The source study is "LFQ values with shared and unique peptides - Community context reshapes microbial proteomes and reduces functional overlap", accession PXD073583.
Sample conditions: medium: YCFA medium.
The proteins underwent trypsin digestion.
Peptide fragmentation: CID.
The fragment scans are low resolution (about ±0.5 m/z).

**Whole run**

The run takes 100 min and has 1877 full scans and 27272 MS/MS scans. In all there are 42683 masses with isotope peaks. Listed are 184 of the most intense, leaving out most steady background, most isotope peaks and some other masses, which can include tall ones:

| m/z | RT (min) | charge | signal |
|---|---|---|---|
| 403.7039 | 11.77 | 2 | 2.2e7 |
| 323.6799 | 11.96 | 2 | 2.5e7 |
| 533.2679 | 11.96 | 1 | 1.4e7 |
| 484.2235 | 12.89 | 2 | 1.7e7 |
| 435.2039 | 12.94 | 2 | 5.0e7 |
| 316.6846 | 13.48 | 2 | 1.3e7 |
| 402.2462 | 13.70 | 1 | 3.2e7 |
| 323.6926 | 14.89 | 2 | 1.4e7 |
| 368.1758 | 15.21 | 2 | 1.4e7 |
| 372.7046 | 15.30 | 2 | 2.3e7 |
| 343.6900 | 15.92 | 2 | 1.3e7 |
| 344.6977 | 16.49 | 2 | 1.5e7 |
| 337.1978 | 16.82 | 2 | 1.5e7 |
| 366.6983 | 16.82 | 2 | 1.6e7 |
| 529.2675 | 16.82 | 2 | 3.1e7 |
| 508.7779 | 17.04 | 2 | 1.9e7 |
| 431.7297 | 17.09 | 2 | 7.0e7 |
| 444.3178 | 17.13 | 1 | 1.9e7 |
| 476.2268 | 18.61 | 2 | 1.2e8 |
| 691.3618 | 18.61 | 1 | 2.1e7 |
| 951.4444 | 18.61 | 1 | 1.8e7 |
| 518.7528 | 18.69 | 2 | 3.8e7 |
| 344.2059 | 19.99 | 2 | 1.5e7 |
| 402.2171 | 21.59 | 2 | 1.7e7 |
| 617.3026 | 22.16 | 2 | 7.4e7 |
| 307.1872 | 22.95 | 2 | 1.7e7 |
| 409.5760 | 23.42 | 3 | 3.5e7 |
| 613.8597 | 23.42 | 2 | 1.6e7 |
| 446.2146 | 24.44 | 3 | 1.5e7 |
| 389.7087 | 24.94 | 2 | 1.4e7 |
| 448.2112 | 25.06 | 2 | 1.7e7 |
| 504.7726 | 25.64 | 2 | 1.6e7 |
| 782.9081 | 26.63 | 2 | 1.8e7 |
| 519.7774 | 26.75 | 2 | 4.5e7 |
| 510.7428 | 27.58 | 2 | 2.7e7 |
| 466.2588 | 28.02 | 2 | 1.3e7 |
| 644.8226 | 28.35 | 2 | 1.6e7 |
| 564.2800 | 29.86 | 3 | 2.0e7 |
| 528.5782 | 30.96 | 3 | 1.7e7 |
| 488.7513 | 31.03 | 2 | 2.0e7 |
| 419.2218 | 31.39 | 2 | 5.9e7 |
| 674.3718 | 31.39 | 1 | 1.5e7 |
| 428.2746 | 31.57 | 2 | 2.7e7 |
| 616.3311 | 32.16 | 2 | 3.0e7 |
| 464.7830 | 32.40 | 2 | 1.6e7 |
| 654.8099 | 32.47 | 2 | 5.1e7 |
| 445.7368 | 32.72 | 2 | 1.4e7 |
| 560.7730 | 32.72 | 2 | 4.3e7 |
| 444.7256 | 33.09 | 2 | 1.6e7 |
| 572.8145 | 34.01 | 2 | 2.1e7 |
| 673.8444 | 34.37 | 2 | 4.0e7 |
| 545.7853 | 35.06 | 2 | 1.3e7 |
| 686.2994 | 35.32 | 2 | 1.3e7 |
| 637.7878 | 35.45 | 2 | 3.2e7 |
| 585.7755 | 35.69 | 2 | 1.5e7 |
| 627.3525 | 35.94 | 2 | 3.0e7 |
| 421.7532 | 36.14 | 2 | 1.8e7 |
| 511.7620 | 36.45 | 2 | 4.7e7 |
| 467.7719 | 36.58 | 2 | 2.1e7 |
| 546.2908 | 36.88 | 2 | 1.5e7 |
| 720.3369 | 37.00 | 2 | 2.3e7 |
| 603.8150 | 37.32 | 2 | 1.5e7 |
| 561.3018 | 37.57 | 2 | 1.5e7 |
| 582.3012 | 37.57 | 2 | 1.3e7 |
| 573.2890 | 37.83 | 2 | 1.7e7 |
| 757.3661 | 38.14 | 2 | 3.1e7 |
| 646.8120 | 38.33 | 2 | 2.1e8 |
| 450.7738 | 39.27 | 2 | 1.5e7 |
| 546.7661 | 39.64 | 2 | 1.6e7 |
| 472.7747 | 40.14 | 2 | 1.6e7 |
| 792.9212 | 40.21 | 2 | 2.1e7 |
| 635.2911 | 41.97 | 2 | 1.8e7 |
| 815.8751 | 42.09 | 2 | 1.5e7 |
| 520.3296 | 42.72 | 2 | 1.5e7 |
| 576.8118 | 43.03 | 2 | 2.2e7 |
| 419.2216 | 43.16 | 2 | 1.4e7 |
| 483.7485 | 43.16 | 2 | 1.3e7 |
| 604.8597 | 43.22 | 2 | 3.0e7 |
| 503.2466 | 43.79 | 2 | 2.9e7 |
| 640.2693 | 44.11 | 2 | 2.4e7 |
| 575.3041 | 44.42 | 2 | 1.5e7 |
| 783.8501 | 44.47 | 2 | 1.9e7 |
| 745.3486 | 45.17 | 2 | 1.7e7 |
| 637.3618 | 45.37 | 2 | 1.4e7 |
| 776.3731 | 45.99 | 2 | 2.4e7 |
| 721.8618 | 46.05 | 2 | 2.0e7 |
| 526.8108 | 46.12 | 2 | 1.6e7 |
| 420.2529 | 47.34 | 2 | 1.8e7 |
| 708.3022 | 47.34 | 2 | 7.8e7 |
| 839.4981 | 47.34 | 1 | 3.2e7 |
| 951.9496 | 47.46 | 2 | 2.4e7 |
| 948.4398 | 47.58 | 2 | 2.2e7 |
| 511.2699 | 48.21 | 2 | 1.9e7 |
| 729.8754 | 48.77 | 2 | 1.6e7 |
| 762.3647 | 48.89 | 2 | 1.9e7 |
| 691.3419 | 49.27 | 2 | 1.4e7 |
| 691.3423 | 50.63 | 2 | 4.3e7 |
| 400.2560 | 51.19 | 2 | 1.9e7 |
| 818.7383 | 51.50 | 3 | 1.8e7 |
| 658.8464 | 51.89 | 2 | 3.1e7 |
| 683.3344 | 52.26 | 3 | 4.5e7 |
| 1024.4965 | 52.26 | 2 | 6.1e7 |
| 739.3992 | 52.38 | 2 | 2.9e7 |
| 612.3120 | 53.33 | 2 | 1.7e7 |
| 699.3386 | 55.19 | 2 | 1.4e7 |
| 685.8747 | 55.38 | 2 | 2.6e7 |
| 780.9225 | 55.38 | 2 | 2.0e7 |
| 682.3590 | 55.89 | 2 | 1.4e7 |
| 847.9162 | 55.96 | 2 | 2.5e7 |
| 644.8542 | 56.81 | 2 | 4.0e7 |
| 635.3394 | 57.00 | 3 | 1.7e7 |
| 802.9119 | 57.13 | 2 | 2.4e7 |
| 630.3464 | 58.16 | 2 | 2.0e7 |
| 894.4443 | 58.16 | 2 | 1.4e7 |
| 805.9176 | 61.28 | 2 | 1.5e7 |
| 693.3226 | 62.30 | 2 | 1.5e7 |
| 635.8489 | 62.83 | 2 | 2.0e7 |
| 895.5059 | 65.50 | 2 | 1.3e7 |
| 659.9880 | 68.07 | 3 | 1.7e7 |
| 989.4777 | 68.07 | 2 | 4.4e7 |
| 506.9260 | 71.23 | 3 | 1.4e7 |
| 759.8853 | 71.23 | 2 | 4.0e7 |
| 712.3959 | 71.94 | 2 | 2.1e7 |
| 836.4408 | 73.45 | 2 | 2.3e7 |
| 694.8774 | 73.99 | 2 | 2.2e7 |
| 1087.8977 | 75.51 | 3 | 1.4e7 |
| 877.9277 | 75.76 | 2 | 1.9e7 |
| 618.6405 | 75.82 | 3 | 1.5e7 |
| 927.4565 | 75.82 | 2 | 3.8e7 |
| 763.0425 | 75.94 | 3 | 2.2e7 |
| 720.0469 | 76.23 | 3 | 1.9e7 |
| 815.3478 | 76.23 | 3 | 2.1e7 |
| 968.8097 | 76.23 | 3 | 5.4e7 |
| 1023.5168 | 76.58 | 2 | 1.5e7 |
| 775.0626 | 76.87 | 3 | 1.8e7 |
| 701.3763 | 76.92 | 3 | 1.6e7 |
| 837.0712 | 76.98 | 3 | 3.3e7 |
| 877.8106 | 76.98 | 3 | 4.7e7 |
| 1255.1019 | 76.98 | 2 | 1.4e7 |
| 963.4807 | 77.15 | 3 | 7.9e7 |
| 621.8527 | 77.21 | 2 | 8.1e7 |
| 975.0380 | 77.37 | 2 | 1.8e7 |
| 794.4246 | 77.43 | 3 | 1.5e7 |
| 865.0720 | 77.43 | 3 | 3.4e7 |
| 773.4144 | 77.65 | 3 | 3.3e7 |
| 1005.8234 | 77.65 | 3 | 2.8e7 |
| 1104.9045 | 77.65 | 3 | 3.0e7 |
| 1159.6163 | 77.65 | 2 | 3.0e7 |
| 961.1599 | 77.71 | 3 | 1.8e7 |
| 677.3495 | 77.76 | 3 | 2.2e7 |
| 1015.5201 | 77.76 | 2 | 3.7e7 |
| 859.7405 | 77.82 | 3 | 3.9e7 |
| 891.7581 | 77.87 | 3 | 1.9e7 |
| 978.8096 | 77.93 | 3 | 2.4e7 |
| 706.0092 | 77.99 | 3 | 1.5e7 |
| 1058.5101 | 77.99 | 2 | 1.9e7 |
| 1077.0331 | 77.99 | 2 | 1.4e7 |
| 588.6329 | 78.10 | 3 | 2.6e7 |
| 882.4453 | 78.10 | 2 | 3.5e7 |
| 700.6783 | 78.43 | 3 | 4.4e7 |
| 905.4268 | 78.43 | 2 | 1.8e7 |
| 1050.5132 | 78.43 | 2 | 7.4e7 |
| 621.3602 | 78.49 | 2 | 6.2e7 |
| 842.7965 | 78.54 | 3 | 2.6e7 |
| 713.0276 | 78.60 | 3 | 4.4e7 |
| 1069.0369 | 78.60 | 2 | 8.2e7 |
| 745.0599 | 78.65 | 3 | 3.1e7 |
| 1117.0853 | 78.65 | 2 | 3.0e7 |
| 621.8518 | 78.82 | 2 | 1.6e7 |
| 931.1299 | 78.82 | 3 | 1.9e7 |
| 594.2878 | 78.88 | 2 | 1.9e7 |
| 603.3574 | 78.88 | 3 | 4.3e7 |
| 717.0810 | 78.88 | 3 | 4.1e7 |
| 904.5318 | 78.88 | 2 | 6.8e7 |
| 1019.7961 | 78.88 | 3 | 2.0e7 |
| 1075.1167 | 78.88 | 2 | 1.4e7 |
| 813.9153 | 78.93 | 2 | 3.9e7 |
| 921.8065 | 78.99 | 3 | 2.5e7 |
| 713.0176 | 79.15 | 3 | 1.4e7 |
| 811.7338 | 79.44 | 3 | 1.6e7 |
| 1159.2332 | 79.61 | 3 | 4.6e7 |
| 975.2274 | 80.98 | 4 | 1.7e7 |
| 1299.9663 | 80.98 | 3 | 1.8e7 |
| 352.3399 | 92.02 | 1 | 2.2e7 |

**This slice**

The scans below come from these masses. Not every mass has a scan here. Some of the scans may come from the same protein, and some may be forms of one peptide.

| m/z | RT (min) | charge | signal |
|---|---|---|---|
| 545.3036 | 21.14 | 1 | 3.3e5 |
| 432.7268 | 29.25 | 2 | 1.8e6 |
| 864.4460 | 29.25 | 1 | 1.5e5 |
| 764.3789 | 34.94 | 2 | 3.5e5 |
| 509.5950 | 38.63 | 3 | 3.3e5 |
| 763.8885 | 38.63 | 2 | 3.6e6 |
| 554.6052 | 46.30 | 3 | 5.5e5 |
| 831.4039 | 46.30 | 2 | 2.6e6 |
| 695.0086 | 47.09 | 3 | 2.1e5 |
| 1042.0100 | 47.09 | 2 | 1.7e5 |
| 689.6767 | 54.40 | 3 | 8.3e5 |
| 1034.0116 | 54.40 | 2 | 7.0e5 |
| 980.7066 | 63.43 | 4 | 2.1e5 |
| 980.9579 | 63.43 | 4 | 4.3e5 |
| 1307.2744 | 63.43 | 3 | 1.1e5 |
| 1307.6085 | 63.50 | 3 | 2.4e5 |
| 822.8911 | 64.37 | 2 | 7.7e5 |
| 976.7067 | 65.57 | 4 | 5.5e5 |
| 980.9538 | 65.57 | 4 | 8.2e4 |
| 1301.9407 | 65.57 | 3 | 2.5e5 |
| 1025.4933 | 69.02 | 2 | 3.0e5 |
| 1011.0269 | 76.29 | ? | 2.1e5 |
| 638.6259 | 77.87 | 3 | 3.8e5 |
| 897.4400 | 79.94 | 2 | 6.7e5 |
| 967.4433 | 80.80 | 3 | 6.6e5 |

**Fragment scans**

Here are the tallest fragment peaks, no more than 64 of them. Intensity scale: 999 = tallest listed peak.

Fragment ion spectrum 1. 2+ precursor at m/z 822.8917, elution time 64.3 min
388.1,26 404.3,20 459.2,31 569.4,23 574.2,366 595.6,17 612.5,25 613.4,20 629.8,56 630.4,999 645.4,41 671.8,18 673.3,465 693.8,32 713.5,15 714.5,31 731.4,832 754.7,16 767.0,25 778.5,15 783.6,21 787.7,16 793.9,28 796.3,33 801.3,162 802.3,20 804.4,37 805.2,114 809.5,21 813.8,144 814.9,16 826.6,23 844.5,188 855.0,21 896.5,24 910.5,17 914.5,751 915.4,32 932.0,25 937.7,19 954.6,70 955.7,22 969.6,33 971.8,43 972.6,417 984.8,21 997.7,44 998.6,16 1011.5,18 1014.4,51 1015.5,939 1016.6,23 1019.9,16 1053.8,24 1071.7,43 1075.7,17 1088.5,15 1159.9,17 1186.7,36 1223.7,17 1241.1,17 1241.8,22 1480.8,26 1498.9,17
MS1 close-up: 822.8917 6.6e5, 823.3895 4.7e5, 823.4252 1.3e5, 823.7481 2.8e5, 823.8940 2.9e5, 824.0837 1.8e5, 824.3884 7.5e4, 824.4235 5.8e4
Potential peptides: {"[Gln->pyro-Glu]-QFEADVQLTPEEQK": "99%"}
Source protein: Uncharacterized conserved protein YaaN involved in tellurite resistance (SAMN02745229_02829, A0A1M5ZYL4, Butyrivibrio fibrisolvens)
Annotation:
b3	388.1
y3	404.3
b4	459.2
b5	574.2
y5	630.4
a6	645.4
b6	673.3
y12^2+	693.8
y6-NH3	714.5
y6	731.4
b7	801.3
b7 13C	802.3
precursor-H2O^2+	813.8
y7-H2O	826.6
y7	844.5
b8-H2O	896.5
b8	914.5
b8 13C	915.4
y8-H2O	954.6
y8-H2O 13C	955.7
y8	972.6
b9	1015.5
b9 13C	1016.6
y9-H2O	1053.8
y9	1071.7
y10	1186.7
b13-H2O	1480.8

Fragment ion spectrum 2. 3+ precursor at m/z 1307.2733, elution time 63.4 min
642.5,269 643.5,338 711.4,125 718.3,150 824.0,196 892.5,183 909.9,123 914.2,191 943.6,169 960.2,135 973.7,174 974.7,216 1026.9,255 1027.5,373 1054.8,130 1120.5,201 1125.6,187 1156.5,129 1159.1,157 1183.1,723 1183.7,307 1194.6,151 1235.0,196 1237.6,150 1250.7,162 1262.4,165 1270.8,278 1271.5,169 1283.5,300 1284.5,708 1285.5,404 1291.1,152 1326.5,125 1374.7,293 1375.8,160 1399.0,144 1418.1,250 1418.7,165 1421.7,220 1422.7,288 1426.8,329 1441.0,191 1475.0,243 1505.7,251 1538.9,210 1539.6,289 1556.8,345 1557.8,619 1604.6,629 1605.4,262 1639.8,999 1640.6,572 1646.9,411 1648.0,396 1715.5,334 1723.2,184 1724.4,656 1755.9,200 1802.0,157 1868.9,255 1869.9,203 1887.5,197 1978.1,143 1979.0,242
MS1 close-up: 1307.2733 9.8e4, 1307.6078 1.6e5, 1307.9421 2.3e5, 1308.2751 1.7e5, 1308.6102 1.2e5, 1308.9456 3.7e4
Potential peptides: {"M[Oxidation]EGQFSEFNSQPSAPTLSFGDPQPQAAAAQAAPAPETK": "90%"}
Source protein: Uncharacterized conserved protein YaaN involved in tellurite resistance (SAMN02745229_02829, A0A1M5ZYL4, Butyrivibrio fibrisolvens)
Annotation:
y6	642.5
y15^2+	711.4
y17^2+	824.0
y19^2+	909.9
y20-H2O^2+	974.7
y21^2+	1027.5
y11	1054.8
y12	1125.6
b10-NH3	1156.5
y24^2+	1183.1
b11-H2O	1283.5
b11-NH3	1284.5
b11-NH3 13C	1285.5
y28^2+	1374.7
y29^2+	1418.1
y15	1421.7
y30^2+	1475.0
y31-H2O^2+ or b14-NH3	1539.6
b14	1556.8
b31^2+	1604.6
b32^2+	1639.8
y17	1646.9
y17 13C	1648.0
y19-NH3	1802.0

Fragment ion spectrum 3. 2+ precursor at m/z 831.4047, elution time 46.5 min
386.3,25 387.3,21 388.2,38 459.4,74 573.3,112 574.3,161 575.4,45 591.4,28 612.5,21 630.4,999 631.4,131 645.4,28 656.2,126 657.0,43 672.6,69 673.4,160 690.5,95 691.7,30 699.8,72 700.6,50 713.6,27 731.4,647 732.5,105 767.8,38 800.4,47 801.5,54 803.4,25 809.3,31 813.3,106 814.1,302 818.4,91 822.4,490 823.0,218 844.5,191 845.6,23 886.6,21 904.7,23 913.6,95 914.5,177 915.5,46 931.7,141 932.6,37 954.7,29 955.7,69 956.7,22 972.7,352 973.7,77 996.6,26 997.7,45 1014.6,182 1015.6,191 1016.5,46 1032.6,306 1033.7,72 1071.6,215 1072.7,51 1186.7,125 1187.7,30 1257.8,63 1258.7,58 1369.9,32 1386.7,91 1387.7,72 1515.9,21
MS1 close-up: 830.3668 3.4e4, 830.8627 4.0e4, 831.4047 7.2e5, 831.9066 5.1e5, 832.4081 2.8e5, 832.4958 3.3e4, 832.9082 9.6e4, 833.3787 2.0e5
Against scan 1, this peptide measures about 17.03 Da heavier. Shared peaks include scan 1's y5, y6, y7, y8, y9 and y10. Moved by the same mass: scan 1's b5 to 591.4, b6 to 690.5, b7 to 818.4, b8 to 931.7, b9 to 1032.6.
Potential peptides: {"QFEADVQLTPEEQK": "99%"}
Source protein: Uncharacterized conserved protein YaaN involved in tellurite resistance (SAMN02745229_02829, A0A1M5ZYL4, Butyrivibrio fibrisolvens)
Annotation:
y3-H2O	386.3
b3-NH3	388.2
b4-NH3	459.4
b5-H2O	573.3
b5-NH3	574.3
b5-NH3 13C	575.4
b5	591.4
y5	630.4
y5 13C	631.4
b6-NH3	673.4
b6	690.5
b6 13C	691.7
y6	731.4
y6 13C	732.5
b7-H2O	800.4
b7-NH3	801.5
b7	818.4
precursor-H2O^2+	822.4
y7	844.5
y7 13C	845.6
b8-H2O	913.6
b8-NH3	914.5
b8-NH3 13C	915.5
b8	931.7
b8 13C	932.6
y8-H2O	954.7
y8	972.7
y8 13C	973.7
b9-H2O	1014.6
b9-NH3	1015.6
b9-NH3 13C	1016.5
b9	1032.6
b9 13C	1033.7
y9	1071.6
y9 13C	1072.7
y10	1186.7
y10 13C	1187.7
y11	1257.8
y12	1386.7
b12	1387.7

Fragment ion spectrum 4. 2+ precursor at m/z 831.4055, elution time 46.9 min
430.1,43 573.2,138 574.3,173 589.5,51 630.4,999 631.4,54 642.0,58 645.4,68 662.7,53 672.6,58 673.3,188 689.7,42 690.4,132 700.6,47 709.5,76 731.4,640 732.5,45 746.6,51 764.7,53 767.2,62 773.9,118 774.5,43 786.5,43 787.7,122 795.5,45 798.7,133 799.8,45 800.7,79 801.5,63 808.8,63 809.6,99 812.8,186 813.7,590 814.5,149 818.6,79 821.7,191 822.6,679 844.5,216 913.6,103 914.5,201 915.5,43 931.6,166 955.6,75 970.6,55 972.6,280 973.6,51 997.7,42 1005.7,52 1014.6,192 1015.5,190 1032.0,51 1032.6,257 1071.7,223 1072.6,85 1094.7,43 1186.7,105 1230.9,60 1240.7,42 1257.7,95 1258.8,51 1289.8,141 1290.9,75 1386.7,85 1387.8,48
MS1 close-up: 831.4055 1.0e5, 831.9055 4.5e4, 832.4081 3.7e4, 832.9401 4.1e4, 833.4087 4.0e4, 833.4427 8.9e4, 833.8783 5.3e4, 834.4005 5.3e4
The same precursor as scan 3 and at about the same time. Recurring here: scan 3's y5, y6, y7, y8, y9, y10, y11 and y12.
Potential peptides: {"QFEADVQLTPEEQK": "99%"}
Source protein: Uncharacterized conserved protein YaaN involved in tellurite resistance (SAMN02745229_02829, A0A1M5ZYL4, Butyrivibrio fibrisolvens)
Annotation:
b5-H2O	573.2
b5-NH3	574.3
y5	630.4
y5 13C	631.4
b6-NH3	673.3
b6	690.4
y6	731.4
y6 13C	732.5
b7	818.6
precursor-H2O^2+	822.6
y7	844.5
b8-H2O	913.6
b8-NH3	914.5
b8-NH3 13C	915.5
b8	931.6
y8-NH3	955.6
y8	972.6
y8 13C	973.6
b9-H2O	1014.6
b9	1032.6
y9	1071.7
y9 13C	1072.6
y10	1186.7
y11	1257.7
y12	1386.7
b12	1387.8

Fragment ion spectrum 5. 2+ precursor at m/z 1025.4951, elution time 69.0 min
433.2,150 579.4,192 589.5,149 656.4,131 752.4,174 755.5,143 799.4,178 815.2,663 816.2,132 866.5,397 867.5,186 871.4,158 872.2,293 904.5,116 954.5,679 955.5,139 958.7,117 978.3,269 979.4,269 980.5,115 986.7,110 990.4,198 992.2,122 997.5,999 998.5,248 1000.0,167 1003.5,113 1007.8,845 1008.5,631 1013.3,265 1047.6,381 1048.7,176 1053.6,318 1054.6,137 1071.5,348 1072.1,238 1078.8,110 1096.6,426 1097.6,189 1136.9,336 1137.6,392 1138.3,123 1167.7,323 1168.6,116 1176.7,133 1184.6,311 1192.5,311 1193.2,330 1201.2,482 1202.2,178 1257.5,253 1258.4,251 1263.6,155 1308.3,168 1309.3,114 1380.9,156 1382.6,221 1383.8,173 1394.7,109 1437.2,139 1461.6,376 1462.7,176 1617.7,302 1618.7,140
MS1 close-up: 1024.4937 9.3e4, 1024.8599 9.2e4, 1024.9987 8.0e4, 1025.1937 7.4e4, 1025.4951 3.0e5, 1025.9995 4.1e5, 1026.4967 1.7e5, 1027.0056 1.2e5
Potential peptides: {"[Gln->pyro-Glu]-QIDITNSQAVMNYGVGTQK": "99%"}
Source protein: Uncharacterized conserved protein YaaN involved in tellurite resistance (SAMN02745229_02829, A0A1M5ZYL4, Butyrivibrio fibrisolvens)
Annotation:
y4	433.2
y7	752.4
b7	755.5
y15^2+	799.4
y8	866.5
y8 13C	867.5
b9	954.5
b9 13C	955.5
y9	997.5
y9 13C	998.5
b10	1053.6
b10 13C	1054.6
y10	1096.6
y10 13C	1097.6
y11	1167.7
y11 13C	1168.6
b11	1184.6
y13	1382.6
y13 13C	1383.8
b13	1461.6
b13 13C	1462.7
b15	1617.7
b15 13C	1618.7

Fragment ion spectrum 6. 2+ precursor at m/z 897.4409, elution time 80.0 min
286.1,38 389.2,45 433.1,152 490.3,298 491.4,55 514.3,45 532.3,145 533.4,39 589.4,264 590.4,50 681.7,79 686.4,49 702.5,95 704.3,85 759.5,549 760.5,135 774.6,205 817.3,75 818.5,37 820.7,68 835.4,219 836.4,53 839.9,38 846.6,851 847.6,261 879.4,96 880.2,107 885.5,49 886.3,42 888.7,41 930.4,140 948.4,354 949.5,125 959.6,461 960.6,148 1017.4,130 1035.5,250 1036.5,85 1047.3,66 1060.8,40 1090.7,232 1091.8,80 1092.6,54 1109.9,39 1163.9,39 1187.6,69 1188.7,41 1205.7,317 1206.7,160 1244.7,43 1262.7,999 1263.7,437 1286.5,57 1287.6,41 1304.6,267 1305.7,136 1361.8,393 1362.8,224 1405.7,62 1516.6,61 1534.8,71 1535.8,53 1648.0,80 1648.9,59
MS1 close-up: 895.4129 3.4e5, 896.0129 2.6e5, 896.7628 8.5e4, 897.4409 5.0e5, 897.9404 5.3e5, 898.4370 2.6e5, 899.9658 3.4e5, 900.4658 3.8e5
Potential peptides: {"DMGEVGDMLSGLVTELK": "99%"}
Source protein: Uncharacterized conserved protein YaaN involved in tellurite resistance (SAMN02745229_02829, A0A1M5ZYL4, Butyrivibrio fibrisolvens)
Annotation:
b3-H2O	286.1
y3	389.2
b4	433.1
y4	490.3
y4 13C	491.4
b5-H2O	514.3
b5	532.3
b5 13C	533.4
y5 or b6	589.4
b7-H2O	686.4
y6	702.5
b7	704.3
y7	759.5
y7 13C	760.5
y15^2+	774.6
b8-H2O	817.3
b8-H2O 13C	818.5
b8	835.4
b8 13C	836.4
y16^2+	839.9
y8	846.6
y8 13C	847.6
precursor-H2O^2+	888.7
b9-H2O	930.4
b9	948.4
b9 13C	949.5
y9	959.6
y9 13C	960.6
b10-H2O	1017.4
b10	1035.5
b10 13C	1036.5
y10	1090.7
y10 13C	1091.8
b11	1092.6
y11	1205.7
y11 13C	1206.7
y12-H2O	1244.7
y12	1262.7
y12 13C	1263.7
b13-H2O	1286.5
b13-H2O 13C	1287.6
b13	1304.6
b13 13C	1305.7
y13	1361.8
y13 13C	1362.8
b14	1405.7
b15-H2O	1516.6
b15	1534.8
b15 13C	1535.8
b16	1648.0
b16 13C	1648.9

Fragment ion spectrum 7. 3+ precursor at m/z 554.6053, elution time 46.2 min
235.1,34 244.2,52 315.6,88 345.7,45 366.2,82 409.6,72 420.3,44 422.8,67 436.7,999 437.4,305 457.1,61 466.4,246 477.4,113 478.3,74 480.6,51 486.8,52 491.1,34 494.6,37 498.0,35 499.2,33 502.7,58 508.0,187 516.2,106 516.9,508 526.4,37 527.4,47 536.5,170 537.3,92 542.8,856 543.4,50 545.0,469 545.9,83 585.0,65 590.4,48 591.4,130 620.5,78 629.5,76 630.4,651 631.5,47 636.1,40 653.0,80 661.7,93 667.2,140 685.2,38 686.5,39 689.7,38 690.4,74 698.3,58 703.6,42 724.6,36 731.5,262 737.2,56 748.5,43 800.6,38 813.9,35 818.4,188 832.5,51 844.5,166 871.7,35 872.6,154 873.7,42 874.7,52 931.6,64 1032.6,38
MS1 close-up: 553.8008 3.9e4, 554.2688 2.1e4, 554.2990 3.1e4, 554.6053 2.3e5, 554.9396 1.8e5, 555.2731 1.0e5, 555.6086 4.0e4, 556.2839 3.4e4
The same neutral mass as scan 3, in a different charge state and at about the same time. The peaks in common include that scan's b5, b6, b7, b8, b9, y5, y6 and y7.
Potential peptides: {"QFEADVQLTPEEQK": "90%"}
Source protein: Uncharacterized conserved protein YaaN involved in tellurite resistance (SAMN02745229_02829, A0A1M5ZYL4, Butyrivibrio fibrisolvens)
Annotation:
y6^2+	366.2
y7^2+	422.8
b8^2+	466.4
y8^2+	486.8
b9-H2O^2+	508.0
b9^2+	516.9
y9^2+	536.5
b5	591.4
y11^2+	629.5
y5	630.4
y5 13C	631.5
b6	690.4
y6	731.5
b7	818.4
y7	844.5
b8	931.6
b9	1032.6

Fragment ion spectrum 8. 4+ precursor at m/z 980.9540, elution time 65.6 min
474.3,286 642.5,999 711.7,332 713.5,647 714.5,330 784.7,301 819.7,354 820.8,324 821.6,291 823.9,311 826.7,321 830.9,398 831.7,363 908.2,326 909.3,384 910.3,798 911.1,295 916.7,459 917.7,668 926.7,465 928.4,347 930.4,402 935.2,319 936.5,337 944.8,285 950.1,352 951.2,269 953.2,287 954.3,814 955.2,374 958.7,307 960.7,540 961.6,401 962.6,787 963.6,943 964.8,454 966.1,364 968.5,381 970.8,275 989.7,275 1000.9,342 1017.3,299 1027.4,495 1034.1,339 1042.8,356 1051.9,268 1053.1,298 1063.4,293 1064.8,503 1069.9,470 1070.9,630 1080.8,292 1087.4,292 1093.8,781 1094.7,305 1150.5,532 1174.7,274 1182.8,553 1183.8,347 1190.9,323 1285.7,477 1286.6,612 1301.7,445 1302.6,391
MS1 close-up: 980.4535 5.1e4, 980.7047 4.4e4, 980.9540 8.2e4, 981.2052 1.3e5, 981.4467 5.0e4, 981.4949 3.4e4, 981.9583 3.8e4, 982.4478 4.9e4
Against scan 2, this peptide measures about 0.99 Da heavier. Recurring here: scan 2's y6, y19^2+, y21^2+ and y24^2+.
Potential peptides: {"M[Oxidation]EGQFSEFN[Deamidated]SQPSAPTLSFGDPQPQAAAAQAAPAPETK": "65%", "M[Oxidation]EGQ[Deamidated]FSEFNSQPSAPTLSFGDPQPQAAAAQAAPAPETK": "15%", "something unlisted": "20%"}
Source protein: Uncharacterized conserved protein YaaN involved in tellurite resistance (SAMN02745229_02829, A0A1M5ZYL4, Butyrivibrio fibrisolvens), if the peptide is right
Annotation, assuming the first:
y4	474.3
y6	642.5
y7	713.5
y7 13C	714.5
y8	784.7
y19^2+	910.3
y21^2+	1027.4
b19^2+	1051.9
b20^2+	1080.8
b9	1087.4
b10	1174.7
y24^2+	1182.8

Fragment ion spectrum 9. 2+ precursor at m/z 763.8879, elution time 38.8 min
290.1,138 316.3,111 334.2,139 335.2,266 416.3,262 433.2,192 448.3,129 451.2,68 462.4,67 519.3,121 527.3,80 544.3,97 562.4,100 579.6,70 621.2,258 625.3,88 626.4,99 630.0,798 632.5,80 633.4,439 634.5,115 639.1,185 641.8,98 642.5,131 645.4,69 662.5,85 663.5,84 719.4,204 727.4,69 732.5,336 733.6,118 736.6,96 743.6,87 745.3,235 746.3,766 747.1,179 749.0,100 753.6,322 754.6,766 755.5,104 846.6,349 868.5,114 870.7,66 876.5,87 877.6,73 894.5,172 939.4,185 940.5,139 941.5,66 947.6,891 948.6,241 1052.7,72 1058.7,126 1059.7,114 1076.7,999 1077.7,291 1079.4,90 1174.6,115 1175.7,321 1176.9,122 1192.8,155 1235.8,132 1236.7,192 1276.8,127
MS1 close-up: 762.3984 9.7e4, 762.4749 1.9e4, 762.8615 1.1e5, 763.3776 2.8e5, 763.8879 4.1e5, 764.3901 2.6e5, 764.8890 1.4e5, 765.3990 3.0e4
Potential peptides: {"YSTVETNVNAITSK": "99%"}
Source protein: Uncharacterized conserved protein YaaN involved in tellurite resistance (SAMN02745229_02829, A0A1M5ZYL4, Butyrivibrio fibrisolvens)
Annotation:
b3-H2O	334.2
y3	335.2
b4-H2O	433.2
y4	448.3
b4	451.2
y5	519.3
b5-H2O	562.4
y11-H2O^2+	579.6
y12-H2O^2+	630.0
y6	633.4
y6 13C	634.5
y12^2+	639.1
y7	732.5
y7 13C	733.6
precursor-H2O^2+	754.6
y8	846.6
b8-H2O	876.5
b8	894.5
y9	947.6
y9 13C	948.6
y10	1076.7
y10 13C	1077.7
b10	1079.4
b11-H2O	1174.6
y11	1175.7
y12	1276.8

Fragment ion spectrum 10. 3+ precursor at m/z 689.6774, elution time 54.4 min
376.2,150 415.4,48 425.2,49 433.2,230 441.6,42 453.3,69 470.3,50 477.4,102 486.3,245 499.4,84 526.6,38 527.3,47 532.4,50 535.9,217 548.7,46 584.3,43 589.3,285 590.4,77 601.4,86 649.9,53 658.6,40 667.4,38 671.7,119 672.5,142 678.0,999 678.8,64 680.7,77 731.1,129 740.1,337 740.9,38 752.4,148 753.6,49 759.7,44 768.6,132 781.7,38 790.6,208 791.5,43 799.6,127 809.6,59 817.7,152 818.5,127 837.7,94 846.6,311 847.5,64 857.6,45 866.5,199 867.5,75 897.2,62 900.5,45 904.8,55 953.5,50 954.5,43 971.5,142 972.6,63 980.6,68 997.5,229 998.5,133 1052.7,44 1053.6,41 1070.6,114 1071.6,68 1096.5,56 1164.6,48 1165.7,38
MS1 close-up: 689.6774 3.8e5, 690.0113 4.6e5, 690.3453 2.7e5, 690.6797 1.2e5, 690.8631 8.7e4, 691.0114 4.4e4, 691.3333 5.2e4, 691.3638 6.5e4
Relative to scan 5, the neutral mass is about 17.03 Da heavier. The peaks in common include scan 5's y4, y7, y8, y9, y10 and y15^2+. Shifted by that mass: that scan's b9 to 971.5, b10 to 1070.6.
Potential peptides: {"QIDITNSQAVMNYGVGTQK": "99%"}
Source protein: Uncharacterized conserved protein YaaN involved in tellurite resistance (SAMN02745229_02829, A0A1M5ZYL4, Butyrivibrio fibrisolvens)
Annotation:
y3	376.2
y4	433.2
b4-NH3	453.3
b4	470.3
b9-H2O^2+	477.4
b9^2+	486.3
y9^2+	499.4
y5	532.4
b10^2+	535.9
y10^2+	548.7
y11^2+	584.3
y6	589.3
y6 13C	590.4
b11^2+	601.4
b6-H2O	667.4
b13-H2O^2+	731.1
b13^2+	740.1
y7	752.4
y7 13C	753.6
b14^2+	768.6
y15-H2O^2+	790.6
y15^2+	799.6
b15^2+	817.7
b16^2+	846.6
y8	866.5
y8 13C	867.5
b8	900.5
b9-H2O	953.5
b9	971.5
b9 13C	972.6
y9	997.5
y9 13C	998.5
b10	1070.6
b10 13C	1071.6
y10	1096.5

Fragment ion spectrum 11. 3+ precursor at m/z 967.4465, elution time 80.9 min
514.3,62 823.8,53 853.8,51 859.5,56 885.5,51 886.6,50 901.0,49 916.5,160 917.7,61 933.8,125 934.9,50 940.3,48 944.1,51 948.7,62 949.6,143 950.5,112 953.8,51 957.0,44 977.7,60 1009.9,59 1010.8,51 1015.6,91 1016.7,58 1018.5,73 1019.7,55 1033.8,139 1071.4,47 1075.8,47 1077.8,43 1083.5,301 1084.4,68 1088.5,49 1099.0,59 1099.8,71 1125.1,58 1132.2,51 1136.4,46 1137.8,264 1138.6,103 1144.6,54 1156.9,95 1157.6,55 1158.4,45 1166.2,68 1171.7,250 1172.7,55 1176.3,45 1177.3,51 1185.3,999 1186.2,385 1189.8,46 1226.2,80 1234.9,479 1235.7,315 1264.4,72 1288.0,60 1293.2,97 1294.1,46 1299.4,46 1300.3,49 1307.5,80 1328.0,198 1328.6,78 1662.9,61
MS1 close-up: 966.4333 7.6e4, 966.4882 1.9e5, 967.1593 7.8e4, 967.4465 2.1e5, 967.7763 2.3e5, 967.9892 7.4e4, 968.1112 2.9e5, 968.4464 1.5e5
Potential peptides: {"DMGEVGDMLSGLVTELKDFDVDEEEK": "90%"}
Source protein: Uncharacterized conserved protein YaaN involved in tellurite resistance (SAMN02745229_02829, A0A1M5ZYL4, Butyrivibrio fibrisolvens)
Annotation:
b5-H2O	514.3
y16^2+	933.8
y18^2+	1033.8
y19^2+	1099.0
y20^2+	1156.9
y21^2+	1185.3
y22^2+	1234.9
y23^2+	1299.4
y24^2+	1328.0

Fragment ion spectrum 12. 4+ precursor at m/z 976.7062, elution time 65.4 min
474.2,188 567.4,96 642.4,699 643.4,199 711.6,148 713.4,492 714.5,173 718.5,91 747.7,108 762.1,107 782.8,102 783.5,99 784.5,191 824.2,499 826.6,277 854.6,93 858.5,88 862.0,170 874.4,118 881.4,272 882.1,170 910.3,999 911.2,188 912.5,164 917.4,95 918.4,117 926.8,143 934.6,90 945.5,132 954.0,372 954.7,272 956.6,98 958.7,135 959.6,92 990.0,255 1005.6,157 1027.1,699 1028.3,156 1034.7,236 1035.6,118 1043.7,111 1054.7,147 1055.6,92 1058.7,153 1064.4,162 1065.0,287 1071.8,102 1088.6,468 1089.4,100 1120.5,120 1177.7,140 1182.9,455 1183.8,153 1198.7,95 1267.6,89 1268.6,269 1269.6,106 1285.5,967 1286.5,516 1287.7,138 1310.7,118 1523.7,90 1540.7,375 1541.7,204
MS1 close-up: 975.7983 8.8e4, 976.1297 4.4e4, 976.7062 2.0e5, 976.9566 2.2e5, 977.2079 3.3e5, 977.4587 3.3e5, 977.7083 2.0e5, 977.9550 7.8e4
Compared with scan 2, this peptide measures about 16.00 Da lighter. The peaks in common include that scan's y6, y11, y15^2+, y17^2+, y19^2+, y21^2+ and y24^2+. Shifted by that mass: scan 2's b14 to 1540.7.
Potential peptides: {"MEGQFSEFNSQPSAPTLSFGDPQPQAAAAQAAPAPETK": "90%"}
Source protein: Uncharacterized conserved protein YaaN involved in tellurite resistance (SAMN02745229_02829, A0A1M5ZYL4, Butyrivibrio fibrisolvens)
Annotation:
y4	474.2
y6	642.4
y6 13C	643.4
y15^2+	711.6
y7	713.4
y7 13C	714.5
y8	784.5
y17^2+	824.2
y19^2+	910.3
y9	912.5
y21^2+	1027.1
b19-H2O^2+	1034.7
b19^2+	1043.7
y11	1054.7
y11 13C	1055.6
b21-H2O^2+	1120.5
y24^2+	1182.9
b11-H2O	1267.6
b11	1285.5
b11 13C	1286.5
b14-NH3	1523.7
b14	1540.7
b14 13C	1541.7

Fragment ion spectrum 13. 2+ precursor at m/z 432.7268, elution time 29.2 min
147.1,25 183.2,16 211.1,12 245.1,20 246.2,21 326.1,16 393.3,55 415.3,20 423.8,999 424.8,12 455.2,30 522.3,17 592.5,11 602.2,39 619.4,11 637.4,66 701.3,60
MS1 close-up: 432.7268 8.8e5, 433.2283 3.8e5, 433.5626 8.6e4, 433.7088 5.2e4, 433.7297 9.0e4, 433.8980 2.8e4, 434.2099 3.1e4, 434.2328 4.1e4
Potential peptides: {"QVDEFVK": "95%"}
Source protein: Uncharacterized conserved protein YaaN involved in tellurite resistance (SAMN02745229_02829, A0A1M5ZYL4, Butyrivibrio fibrisolvens)
Annotation:
y1	147.1
y2	246.2
b3-NH3	326.1
y3	393.3
precursor-H2O^2+	423.8
b4-NH3	455.2
b5-NH3	602.2
y5	637.4
b6-NH3	701.3

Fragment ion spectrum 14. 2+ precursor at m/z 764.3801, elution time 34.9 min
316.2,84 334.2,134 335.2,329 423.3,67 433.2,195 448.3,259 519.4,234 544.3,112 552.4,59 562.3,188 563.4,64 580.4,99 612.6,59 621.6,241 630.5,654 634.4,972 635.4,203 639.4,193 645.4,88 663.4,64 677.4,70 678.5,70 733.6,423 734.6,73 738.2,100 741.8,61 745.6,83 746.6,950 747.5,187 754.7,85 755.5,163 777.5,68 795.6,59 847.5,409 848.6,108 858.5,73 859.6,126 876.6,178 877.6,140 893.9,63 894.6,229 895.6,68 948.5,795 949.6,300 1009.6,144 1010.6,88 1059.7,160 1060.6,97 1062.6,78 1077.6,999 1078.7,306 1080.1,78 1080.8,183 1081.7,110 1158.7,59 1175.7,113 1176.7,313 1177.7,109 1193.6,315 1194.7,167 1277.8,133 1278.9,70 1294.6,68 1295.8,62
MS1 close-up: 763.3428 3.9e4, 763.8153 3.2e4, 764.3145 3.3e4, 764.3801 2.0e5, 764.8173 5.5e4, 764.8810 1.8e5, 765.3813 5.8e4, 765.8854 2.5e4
Against scan 9, the neutral mass is about 0.98 Da heavier. Recurring here: scan 9's b8, y3, y4, y5 and y12^2+.
Potential peptides: {"YSTVETNVN[Deamidated]AITSK": "99%"}
Source protein: Uncharacterized conserved protein YaaN involved in tellurite resistance (SAMN02745229_02829, A0A1M5ZYL4, Butyrivibrio fibrisolvens)
Annotation:
b3-H2O	334.2
y3	335.2
a4	423.3
y4	448.3
y5	519.4
a5	552.4
b5-H2O	562.3
b5-H2O 13C	563.4
b5	580.4
y6	634.4
y6 13C	635.4
y12^2+	639.4
b6-H2O	663.4
y7	733.6
y7 13C	734.6
precursor-H2O^2+	755.5
b7-H2O	777.5
b7	795.6
y8	847.5
y8 13C	848.6
b8-H2O	876.6
b8	894.6
b8 13C	895.6
y9	948.5
y9 13C	949.6
b9	1009.6
b9 13C	1010.6
b10-H2O	1062.6
y10	1077.6
y10 13C	1078.7
y11-H2O	1158.7
b11-H2O	1175.7
y11	1176.7
y11 13C	1177.7
b11	1193.6
b11 13C	1194.7
y12	1277.8
y12 13C	1278.9
b12	1294.6
b12 13C	1295.8

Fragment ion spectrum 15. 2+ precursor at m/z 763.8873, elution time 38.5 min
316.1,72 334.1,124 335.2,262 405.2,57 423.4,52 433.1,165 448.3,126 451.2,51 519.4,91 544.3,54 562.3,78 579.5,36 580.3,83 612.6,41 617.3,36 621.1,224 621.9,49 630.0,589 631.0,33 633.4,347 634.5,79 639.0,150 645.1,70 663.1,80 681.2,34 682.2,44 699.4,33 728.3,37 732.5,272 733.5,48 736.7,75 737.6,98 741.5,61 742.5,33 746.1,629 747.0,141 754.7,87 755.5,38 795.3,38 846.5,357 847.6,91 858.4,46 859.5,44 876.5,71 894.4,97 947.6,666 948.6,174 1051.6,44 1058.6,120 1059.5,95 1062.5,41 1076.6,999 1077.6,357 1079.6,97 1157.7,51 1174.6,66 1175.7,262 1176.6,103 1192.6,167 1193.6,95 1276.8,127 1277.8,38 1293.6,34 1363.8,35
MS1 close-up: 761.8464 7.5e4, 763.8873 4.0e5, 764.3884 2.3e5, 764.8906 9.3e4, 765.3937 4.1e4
The same precursor as scan 9 and at about the same time. The peaks in common include that scan's y6, y7, y8, y9, y10, y11, y12 and y12^2+.
Potential peptides: {"YSTVETNVNAITSK": "99%"}
Source protein: Uncharacterized conserved protein YaaN involved in tellurite resistance (SAMN02745229_02829, A0A1M5ZYL4, Butyrivibrio fibrisolvens)
Annotation:
b3-H2O	334.1
y3	335.2
a4	423.4
b4-H2O	433.1
y4	448.3
b4	451.2
y5	519.4
b5-H2O	562.3
b5	580.3
y12-H2O^2+	630.0
y6	633.4
y6 13C	634.5
y12^2+	639.0
y7	732.5
y7 13C	733.5
precursor-H2O^2+	754.7
b7	795.3
y8	846.5
y8 13C	847.6
b8-H2O	876.5
b8	894.4
y9	947.6
y9 13C	948.6
a10	1051.6
y10-H2O	1058.6
b10-NH3	1062.5
y10	1076.6
y10 13C	1077.6
b10	1079.6
y11-H2O	1157.7
b11-H2O	1174.6
y11	1175.7
y11 13C	1176.6
b11	1192.6
b11 13C	1193.6
y12	1276.8
y12 13C	1277.8
b12	1293.6

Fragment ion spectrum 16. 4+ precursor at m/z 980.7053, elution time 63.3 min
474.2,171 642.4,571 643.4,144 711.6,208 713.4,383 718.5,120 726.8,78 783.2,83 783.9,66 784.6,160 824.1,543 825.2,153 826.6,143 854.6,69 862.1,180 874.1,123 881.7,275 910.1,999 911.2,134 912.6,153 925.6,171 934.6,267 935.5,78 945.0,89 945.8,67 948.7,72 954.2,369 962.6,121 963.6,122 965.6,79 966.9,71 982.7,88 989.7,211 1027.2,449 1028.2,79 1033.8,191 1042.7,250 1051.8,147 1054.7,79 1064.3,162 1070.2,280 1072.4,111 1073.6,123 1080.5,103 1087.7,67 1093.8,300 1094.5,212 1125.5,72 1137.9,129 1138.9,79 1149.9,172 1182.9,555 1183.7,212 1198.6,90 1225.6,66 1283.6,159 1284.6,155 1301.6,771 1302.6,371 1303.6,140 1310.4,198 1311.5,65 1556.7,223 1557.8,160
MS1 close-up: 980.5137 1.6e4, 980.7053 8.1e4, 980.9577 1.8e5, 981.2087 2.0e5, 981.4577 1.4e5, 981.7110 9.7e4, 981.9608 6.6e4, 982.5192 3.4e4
Same neutral mass as scan 2, at another charge and at about the same time. Shared peaks include scan 2's b14, y6, y11, y15^2+, y17^2+, y19^2+, y21^2+ and y24^2+.
Potential peptides: {"M[Oxidation]EGQFSEFNSQPSAPTLSFGDPQPQAAAAQAAPAPETK": "90%"}
Source protein: Uncharacterized conserved protein YaaN involved in tellurite resistance (SAMN02745229_02829, A0A1M5ZYL4, Butyrivibrio fibrisolvens)
Annotation:
y4	474.2
y6	642.4
y6 13C	643.4
y15^2+	711.6
y7	713.4
y8	784.6
y17^2+	824.1
y18^2+	881.7
y19^2+	910.1
y9	912.6
b17^2+	934.6
y10-H2O	965.6
y21^2+	1027.2
b19-H2O^2+	1042.7
b19^2+	1051.8
y11	1054.7
b21^2+	1137.9
y24^2+	1182.9
b11-H2O	1283.6
b11-H2O 13C	1284.6
b11	1301.6
b11 13C	1302.6
y27^2+	1310.4
b14	1556.7
b14 13C	1557.8

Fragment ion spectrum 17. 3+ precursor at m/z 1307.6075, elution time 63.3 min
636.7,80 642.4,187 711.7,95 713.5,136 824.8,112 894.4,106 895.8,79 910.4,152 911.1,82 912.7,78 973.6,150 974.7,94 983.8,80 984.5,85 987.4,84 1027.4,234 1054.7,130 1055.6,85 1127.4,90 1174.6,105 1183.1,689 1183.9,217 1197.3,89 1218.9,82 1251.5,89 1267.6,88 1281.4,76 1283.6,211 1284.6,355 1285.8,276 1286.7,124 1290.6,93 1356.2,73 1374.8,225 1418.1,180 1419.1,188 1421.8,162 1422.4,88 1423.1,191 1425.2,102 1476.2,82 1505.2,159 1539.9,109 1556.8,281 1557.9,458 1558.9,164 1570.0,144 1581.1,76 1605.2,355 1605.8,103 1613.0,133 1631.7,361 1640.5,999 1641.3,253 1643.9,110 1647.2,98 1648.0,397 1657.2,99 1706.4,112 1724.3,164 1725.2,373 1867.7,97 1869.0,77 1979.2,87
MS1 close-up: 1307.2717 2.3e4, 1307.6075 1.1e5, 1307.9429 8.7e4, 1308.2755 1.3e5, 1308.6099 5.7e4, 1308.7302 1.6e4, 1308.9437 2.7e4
Compared with scan 2, this peptide measures about 1.00 Da heavier. Recurring here: scan 2's y6, y11, y15, y15^2+, y21^2+, y24^2+, y28^2+ and y29^2+.
Potential peptides: {"M[Oxidation]EGQFSEFNSQPSAPTLSFGDPQ[Deamidated]PQAAAAQAAPAPETK": "65%", "M[Oxidation]EGQFSEFNSQPSAPTLSFGDPQPQ[Deamidated]AAAAQAAPAPETK": "15%", "something unlisted": "20%"}
Source protein: Uncharacterized conserved protein YaaN involved in tellurite resistance (SAMN02745229_02829, A0A1M5ZYL4, Butyrivibrio fibrisolvens)
Annotation, assuming the first:
y6	642.4
y15^2+	711.7
y7	713.5
y17^2+	824.8
y19^2+	910.4
y9	912.7
y21^2+	1027.4
y11	1054.7
y11 13C	1055.6
y24^2+	1183.1
y25^2+	1218.9
b11-H2O	1283.6
b11-NH3	1284.6
b11-NH3 13C	1285.8
y28^2+	1374.8
y29^2+	1418.1
y15	1421.8
b27-H2O^2+	1425.2
b29^2+	1505.2
b14	1556.8
b31^2+	1605.2
b32^2+	1640.5
y17	1648.0
y33^2+	1657.2
b34^2+	1724.3
b17	1867.7

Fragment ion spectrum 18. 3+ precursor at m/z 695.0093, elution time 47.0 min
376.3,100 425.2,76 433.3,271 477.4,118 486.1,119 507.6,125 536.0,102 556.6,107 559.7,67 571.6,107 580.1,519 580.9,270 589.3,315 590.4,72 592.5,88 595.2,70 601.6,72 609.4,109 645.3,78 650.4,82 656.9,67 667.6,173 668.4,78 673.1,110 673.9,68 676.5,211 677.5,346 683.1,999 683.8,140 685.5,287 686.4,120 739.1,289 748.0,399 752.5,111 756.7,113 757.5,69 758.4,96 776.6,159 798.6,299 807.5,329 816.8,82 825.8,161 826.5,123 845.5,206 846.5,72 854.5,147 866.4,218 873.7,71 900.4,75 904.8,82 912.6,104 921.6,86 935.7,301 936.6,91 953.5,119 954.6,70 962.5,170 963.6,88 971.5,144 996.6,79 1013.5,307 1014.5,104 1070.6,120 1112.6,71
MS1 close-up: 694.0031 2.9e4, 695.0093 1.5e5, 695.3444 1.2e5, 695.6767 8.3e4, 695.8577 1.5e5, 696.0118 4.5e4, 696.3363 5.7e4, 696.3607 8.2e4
Relative to scan 10, the neutral mass is about 16.00 Da heavier. Recurring here: that scan's b9, b10, b10^2+, y3, y4, y6, y7 and y8. Shifted by that mass, divided by the ion's charge: scan 10's b11^2+ to 609.4, b13^2+ to 748.0, b14^2+ to 776.6, b16^2+ to 854.5, y9 to 1013.5.
Potential peptides: {"QIDITNSQAVM[Oxidation]NYGVGTQK": "99%"}
Source protein: Uncharacterized conserved protein YaaN involved in tellurite resistance (SAMN02745229_02829, A0A1M5ZYL4, Butyrivibrio fibrisolvens)
Annotation:
y3	376.3
y4	433.3
b9-H2O^2+	477.4
y9^2+	507.6
b10^2+	536.0
y6	589.3
y6 13C	590.4
y11^2+	592.5
b11^2+	609.4
b6	685.5
b6 13C	686.4
b13-H2O^2+	739.1
b13^2+	748.0
y7	752.5
b14^2+	776.6
y15^2+	807.5
b16-H2O^2+	845.5
b16^2+	854.5
y8	866.4
b8	900.4
y17^2+	921.6
b9-H2O	953.5
b9-H2O 13C	954.6
b9	971.5
y9	1013.5
y9 13C	1014.5
b10	1070.6
y10	1112.6

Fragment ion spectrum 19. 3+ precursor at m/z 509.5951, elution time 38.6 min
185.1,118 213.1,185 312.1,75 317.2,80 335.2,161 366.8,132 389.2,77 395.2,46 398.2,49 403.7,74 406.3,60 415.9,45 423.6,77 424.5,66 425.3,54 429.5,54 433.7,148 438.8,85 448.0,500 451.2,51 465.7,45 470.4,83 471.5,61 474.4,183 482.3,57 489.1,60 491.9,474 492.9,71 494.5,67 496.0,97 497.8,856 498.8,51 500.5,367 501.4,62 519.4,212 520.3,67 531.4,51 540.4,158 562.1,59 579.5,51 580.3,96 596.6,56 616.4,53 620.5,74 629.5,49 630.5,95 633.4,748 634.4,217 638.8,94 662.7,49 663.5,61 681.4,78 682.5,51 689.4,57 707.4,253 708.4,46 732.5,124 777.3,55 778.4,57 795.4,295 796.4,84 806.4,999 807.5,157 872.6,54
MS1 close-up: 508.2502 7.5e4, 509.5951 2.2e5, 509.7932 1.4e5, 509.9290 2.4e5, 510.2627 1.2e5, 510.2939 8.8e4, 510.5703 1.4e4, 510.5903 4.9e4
Same neutral mass as scan 9, at another charge and at about the same time. Shared peaks include that scan's b4, y3, y5, y6 and y7.
Potential peptides: {"YSTVETNVNAITSK": "99%"}
Source protein: Uncharacterized conserved protein YaaN involved in tellurite resistance (SAMN02745229_02829, A0A1M5ZYL4, Butyrivibrio fibrisolvens)
Annotation:
y3	335.2
y7^2+	366.8
b7^2+	398.2
b8-H2O^2+	438.8
b8^2+	448.0
b4	451.2
y9^2+	474.4
b9-H2O^2+	496.0
y5	519.4
y5 13C	520.3
b10^2+	540.4
b5	580.3
y6	633.4
y6 13C	634.4
b6	681.4
y7	732.5
b7-H2O	777.3
b7-NH3	778.4
b7	795.4
b7 13C	796.4

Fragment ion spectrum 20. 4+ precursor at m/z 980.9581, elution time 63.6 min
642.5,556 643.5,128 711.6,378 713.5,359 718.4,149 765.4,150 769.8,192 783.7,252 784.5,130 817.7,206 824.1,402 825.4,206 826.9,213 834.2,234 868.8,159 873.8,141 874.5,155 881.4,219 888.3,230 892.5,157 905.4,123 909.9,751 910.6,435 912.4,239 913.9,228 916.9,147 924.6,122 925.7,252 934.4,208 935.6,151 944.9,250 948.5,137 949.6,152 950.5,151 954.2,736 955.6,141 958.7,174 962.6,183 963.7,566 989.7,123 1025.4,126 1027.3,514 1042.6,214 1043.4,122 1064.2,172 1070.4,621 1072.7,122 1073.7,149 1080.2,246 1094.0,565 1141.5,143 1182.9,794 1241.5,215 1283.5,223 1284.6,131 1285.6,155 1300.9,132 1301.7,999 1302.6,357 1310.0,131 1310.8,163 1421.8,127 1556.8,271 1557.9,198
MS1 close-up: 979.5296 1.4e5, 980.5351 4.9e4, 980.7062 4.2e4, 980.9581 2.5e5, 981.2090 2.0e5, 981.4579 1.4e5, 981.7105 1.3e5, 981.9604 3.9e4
Potential peptides: {"M[Oxidation]EGQFSEFNSQPSAPTLSFGDPQPQAAAAQAAPAPETK via the M+1 peak": "90%"}
Source protein: Uncharacterized conserved protein YaaN involved in tellurite resistance (SAMN02745229_02829, A0A1M5ZYL4, Butyrivibrio fibrisolvens)
Annotation:
y6	642.5
y6 13C	643.5
y15^2+	711.6
y7	713.5
y17^2+	824.1
y19^2+	909.9
y21^2+	1027.3
b19-H2O^2+	1042.6
b20^2+	1080.2
y24^2+	1182.9
b11	1301.7
b11 13C	1302.6
y15	1421.8
b14	1556.8
b14 13C	1557.9

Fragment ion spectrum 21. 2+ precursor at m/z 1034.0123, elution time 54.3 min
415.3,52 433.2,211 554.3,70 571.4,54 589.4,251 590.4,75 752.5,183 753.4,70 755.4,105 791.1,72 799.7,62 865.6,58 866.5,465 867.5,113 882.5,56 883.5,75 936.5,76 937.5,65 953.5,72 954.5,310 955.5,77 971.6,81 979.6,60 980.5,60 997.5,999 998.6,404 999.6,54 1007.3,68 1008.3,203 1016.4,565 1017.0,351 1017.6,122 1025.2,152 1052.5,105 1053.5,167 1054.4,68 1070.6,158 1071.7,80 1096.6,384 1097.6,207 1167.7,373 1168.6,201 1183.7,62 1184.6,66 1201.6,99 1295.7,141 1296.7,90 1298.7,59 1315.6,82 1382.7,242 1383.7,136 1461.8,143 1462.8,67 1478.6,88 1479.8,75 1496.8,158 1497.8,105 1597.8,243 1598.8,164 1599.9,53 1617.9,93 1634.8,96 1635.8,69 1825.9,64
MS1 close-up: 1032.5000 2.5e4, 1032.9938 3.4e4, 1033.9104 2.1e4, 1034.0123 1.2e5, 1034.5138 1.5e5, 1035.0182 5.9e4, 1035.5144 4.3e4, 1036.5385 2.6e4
The same neutral mass as scan 10, in a different charge state and at about the same time. Shared peaks include that scan's b10, y4, y6, y7, y8, y9, y10 and y15^2+.
Potential peptides: {"QIDITNSQAVMNYGVGTQK": "99%"}
Source protein: Uncharacterized conserved protein YaaN involved in tellurite resistance (SAMN02745229_02829, A0A1M5ZYL4, Butyrivibrio fibrisolvens)
Annotation:
y4-H2O	415.3
y4	433.2
b5-NH3	554.3
y6	589.4
y6 13C	590.4
y7	752.5
y7 13C	753.4
b7-NH3	755.4
y15^2+	799.7
y8	866.5
y8 13C	867.5
b8-H2O	882.5
b8-NH3	883.5
b9-H2O	953.5
b9-NH3	954.5
b9-NH3 13C	955.5
b9	971.6
y9-H2O	979.6
y9-NH3	980.5
y9	997.5
y9 13C	998.6
precursor-H2O^2+	1025.2
b10-NH3	1053.5
b10-NH3 13C	1054.4
b10	1070.6
b10 13C	1071.7
y10	1096.6
y10 13C	1097.6
y11	1167.7
y11 13C	1168.6
b11-H2O	1183.7
b11-NH3	1184.6
b11	1201.6
y12	1295.7
y12 13C	1296.7
b12-NH3	1298.7
b12	1315.6
y13	1382.7
y13 13C	1383.7
b13-NH3	1461.8
b13-NH3 13C	1462.8
b13	1478.6
y14	1496.8
y14 13C	1497.8
y15	1597.8
y15 13C	1598.8
b15-NH3	1617.9
b15	1634.8
b15 13C	1635.8
y17	1825.9

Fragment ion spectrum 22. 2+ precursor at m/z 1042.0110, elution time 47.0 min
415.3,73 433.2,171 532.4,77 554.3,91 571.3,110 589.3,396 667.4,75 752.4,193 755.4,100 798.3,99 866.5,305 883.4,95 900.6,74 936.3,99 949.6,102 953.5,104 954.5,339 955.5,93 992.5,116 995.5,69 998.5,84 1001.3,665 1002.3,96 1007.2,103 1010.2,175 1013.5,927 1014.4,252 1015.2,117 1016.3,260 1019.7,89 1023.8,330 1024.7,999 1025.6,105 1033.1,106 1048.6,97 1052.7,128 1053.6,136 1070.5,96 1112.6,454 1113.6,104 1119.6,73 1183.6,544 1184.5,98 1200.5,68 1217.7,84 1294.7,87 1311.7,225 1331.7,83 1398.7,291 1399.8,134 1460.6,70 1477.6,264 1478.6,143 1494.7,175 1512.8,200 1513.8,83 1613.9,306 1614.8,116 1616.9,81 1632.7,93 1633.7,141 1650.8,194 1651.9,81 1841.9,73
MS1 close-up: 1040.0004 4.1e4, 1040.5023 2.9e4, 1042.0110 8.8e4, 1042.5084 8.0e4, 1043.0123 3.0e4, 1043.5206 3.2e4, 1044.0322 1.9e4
Same neutral mass as scan 18, at another charge and at about the same time. Recurring here: scan 18's b8, b10, y4, y6, y7, y8, y9 and y10.
Potential peptides: {"QIDITNSQAVM[Oxidation]NYGVGTQK": "99%"}
Source protein: Uncharacterized conserved protein YaaN involved in tellurite resistance (SAMN02745229_02829, A0A1M5ZYL4, Butyrivibrio fibrisolvens)
Annotation:
y4-H2O	415.3
y4	433.2
y5	532.4
b5-NH3	554.3
b5	571.3
y6	589.3
b6-H2O	667.4
y7	752.4
b7-NH3	755.4
y8	866.5
b8-NH3	883.4
b8	900.6
b9-H2O	953.5
b9-NH3	954.5
b9-NH3 13C	955.5
y9-H2O	995.5
y9	1013.5
y9 13C	1014.4
precursor-H2O^2+	1033.1
b10-NH3	1053.6
b10	1070.5
y10	1112.6
y10 13C	1113.6
y11	1183.6
y11 13C	1184.5
b11-NH3	1200.5
b11	1217.7
y12-NH3	1294.7
y12	1311.7
b12	1331.7
y13	1398.7
y13 13C	1399.8
b13-NH3	1477.6
b13-NH3 13C	1478.6
b13	1494.7
y14	1512.8
y14 13C	1513.8
y15	1613.9
y15 13C	1614.8
b15-H2O	1632.7
b15-NH3	1633.7
b15	1650.8
b15 13C	1651.9
y17	1841.9

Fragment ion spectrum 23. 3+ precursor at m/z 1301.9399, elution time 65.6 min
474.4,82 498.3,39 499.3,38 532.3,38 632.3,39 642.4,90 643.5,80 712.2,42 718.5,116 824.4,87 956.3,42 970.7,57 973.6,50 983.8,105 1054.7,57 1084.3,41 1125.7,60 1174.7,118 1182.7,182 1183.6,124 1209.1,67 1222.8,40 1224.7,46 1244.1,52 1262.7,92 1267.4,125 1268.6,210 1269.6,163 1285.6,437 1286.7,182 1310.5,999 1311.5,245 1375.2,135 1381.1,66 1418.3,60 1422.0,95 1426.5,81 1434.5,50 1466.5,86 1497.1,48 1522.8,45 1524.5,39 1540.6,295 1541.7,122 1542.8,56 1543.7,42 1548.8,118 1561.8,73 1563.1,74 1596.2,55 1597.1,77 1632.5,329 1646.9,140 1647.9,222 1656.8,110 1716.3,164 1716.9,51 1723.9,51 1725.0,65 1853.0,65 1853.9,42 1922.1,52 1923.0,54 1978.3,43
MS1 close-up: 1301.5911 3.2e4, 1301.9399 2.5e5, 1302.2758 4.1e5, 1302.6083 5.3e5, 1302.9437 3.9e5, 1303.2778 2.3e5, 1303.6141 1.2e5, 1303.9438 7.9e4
The same neutral mass as scan 12, at another charge and at about the same time. Shared peaks include that scan's b11, b14, y4, y6, y11, y17^2+ and y24^2+.
Potential peptides: {"MEGQFSEFNSQPSAPTLSFGDPQPQAAAAQAAPAPETK": "90%"}
Source protein: Uncharacterized conserved protein YaaN involved in tellurite resistance (SAMN02745229_02829, A0A1M5ZYL4, Butyrivibrio fibrisolvens)
Annotation:
y4	474.4
y6	642.4
y17^2+	824.4
b8	956.3
y20^2+ or y10	983.8
y11	1054.7
y12	1125.7
y24^2+	1182.7
y25-H2O^2+	1209.1
b11-NH3	1268.6
b11-NH3 13C	1269.6
b11	1285.6
b11 13C	1286.7
y27^2+	1310.5
b26-H2O^2+	1381.1
y15	1422.0
b14-H2O	1522.8
b14	1540.6
b14 13C	1541.7
b31^2+	1596.2
y17	1646.9
b34^2+	1716.3

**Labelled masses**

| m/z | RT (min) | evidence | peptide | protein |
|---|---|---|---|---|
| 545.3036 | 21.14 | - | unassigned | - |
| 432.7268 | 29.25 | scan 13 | QVDEFVK | Uncharacterized conserved protein YaaN involved in tellurite resistance (A0A1M5ZYL4) |
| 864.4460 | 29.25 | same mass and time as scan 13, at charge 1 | QVDEFVK | Uncharacterized conserved protein YaaN involved in tellurite resistance (A0A1M5ZYL4) |
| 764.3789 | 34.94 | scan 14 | YSTVETNVN[Deamidated]AITSK | Uncharacterized conserved protein YaaN involved in tellurite resistance (A0A1M5ZYL4) |
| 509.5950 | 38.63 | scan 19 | YSTVETNVNAITSK | Uncharacterized conserved protein YaaN involved in tellurite resistance (A0A1M5ZYL4) |
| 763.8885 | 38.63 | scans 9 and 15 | YSTVETNVNAITSK | Uncharacterized conserved protein YaaN involved in tellurite resistance (A0A1M5ZYL4) |
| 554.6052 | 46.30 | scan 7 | QFEADVQLTPEEQK | Uncharacterized conserved protein YaaN involved in tellurite resistance (A0A1M5ZYL4) |
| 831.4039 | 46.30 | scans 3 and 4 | QFEADVQLTPEEQK | Uncharacterized conserved protein YaaN involved in tellurite resistance (A0A1M5ZYL4) |
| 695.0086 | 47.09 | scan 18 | QIDITNSQAVM[Oxidation]NYGVGTQK | Uncharacterized conserved protein YaaN involved in tellurite resistance (A0A1M5ZYL4) |
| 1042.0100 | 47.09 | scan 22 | QIDITNSQAVM[Oxidation]NYGVGTQK | Uncharacterized conserved protein YaaN involved in tellurite resistance (A0A1M5ZYL4) |
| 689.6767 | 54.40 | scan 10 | QIDITNSQAVMNYGVGTQK | Uncharacterized conserved protein YaaN involved in tellurite resistance (A0A1M5ZYL4) |
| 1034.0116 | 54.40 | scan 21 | QIDITNSQAVMNYGVGTQK | Uncharacterized conserved protein YaaN involved in tellurite resistance (A0A1M5ZYL4) |
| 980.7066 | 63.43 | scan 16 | M[Oxidation]EGQFSEFNSQPSAPTLSFGDPQPQAAAAQAAPAPETK | Uncharacterized conserved protein YaaN involved in tellurite resistance (A0A1M5ZYL4) |
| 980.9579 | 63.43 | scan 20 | M[Oxidation]EGQFSEFNSQPSAPTLSFGDPQPQAAAAQAAPAPETK via the M+1 peak | Uncharacterized conserved protein YaaN involved in tellurite resistance (A0A1M5ZYL4) |
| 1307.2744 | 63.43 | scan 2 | M[Oxidation]EGQFSEFNSQPSAPTLSFGDPQPQAAAAQAAPAPETK | Uncharacterized conserved protein YaaN involved in tellurite resistance (A0A1M5ZYL4) |
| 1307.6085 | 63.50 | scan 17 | M[Oxidation]EGQFSEFNSQPSAPTLSFGDPQ[Deamidated]PQAAAAQAAPAPETK (site uncertain) | Uncharacterized conserved protein YaaN involved in tellurite resistance (A0A1M5ZYL4) |
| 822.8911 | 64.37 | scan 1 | [Gln->pyro-Glu]-QFEADVQLTPEEQK | Uncharacterized conserved protein YaaN involved in tellurite resistance (A0A1M5ZYL4) |
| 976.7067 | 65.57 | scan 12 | MEGQFSEFNSQPSAPTLSFGDPQPQAAAAQAAPAPETK | Uncharacterized conserved protein YaaN involved in tellurite resistance (A0A1M5ZYL4) |
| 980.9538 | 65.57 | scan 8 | M[Oxidation]EGQFSEFN[Deamidated]SQPSAPTLSFGDPQPQAAAAQAAPAPETK (uncertain) | Uncharacterized conserved protein YaaN involved in tellurite resistance (A0A1M5ZYL4), if the peptide is right |
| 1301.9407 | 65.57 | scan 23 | MEGQFSEFNSQPSAPTLSFGDPQPQAAAAQAAPAPETK | Uncharacterized conserved protein YaaN involved in tellurite resistance (A0A1M5ZYL4) |
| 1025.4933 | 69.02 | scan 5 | [Gln->pyro-Glu]-QIDITNSQAVMNYGVGTQK | Uncharacterized conserved protein YaaN involved in tellurite resistance (A0A1M5ZYL4) |
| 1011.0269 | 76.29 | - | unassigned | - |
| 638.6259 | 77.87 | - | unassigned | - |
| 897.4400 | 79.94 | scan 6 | DMGEVGDMLSGLVTELK | Uncharacterized conserved protein YaaN involved in tellurite resistance (A0A1M5ZYL4) |
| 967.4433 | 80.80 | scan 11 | DMGEVGDMLSGLVTELKDFDVDEEEK | Uncharacterized conserved protein YaaN involved in tellurite resistance (A0A1M5ZYL4) |

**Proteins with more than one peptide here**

- Scans 1, 2, 3, 4, 5, 6, 7, 9, 10, 11, 12, 13, 14, 15, 16, 17, 18, 19, 20, 21, 22 and 23: 7 peptides of Uncharacterized conserved protein YaaN involved in tellurite resistance (SAMN02745229_02829, A0A1M5ZYL4, Butyrivibrio fibrisolvens). These scans cover residues 1-38, 44-83, 100-125 and 145-158 of its 389 residues. Scan 8 may belong here too.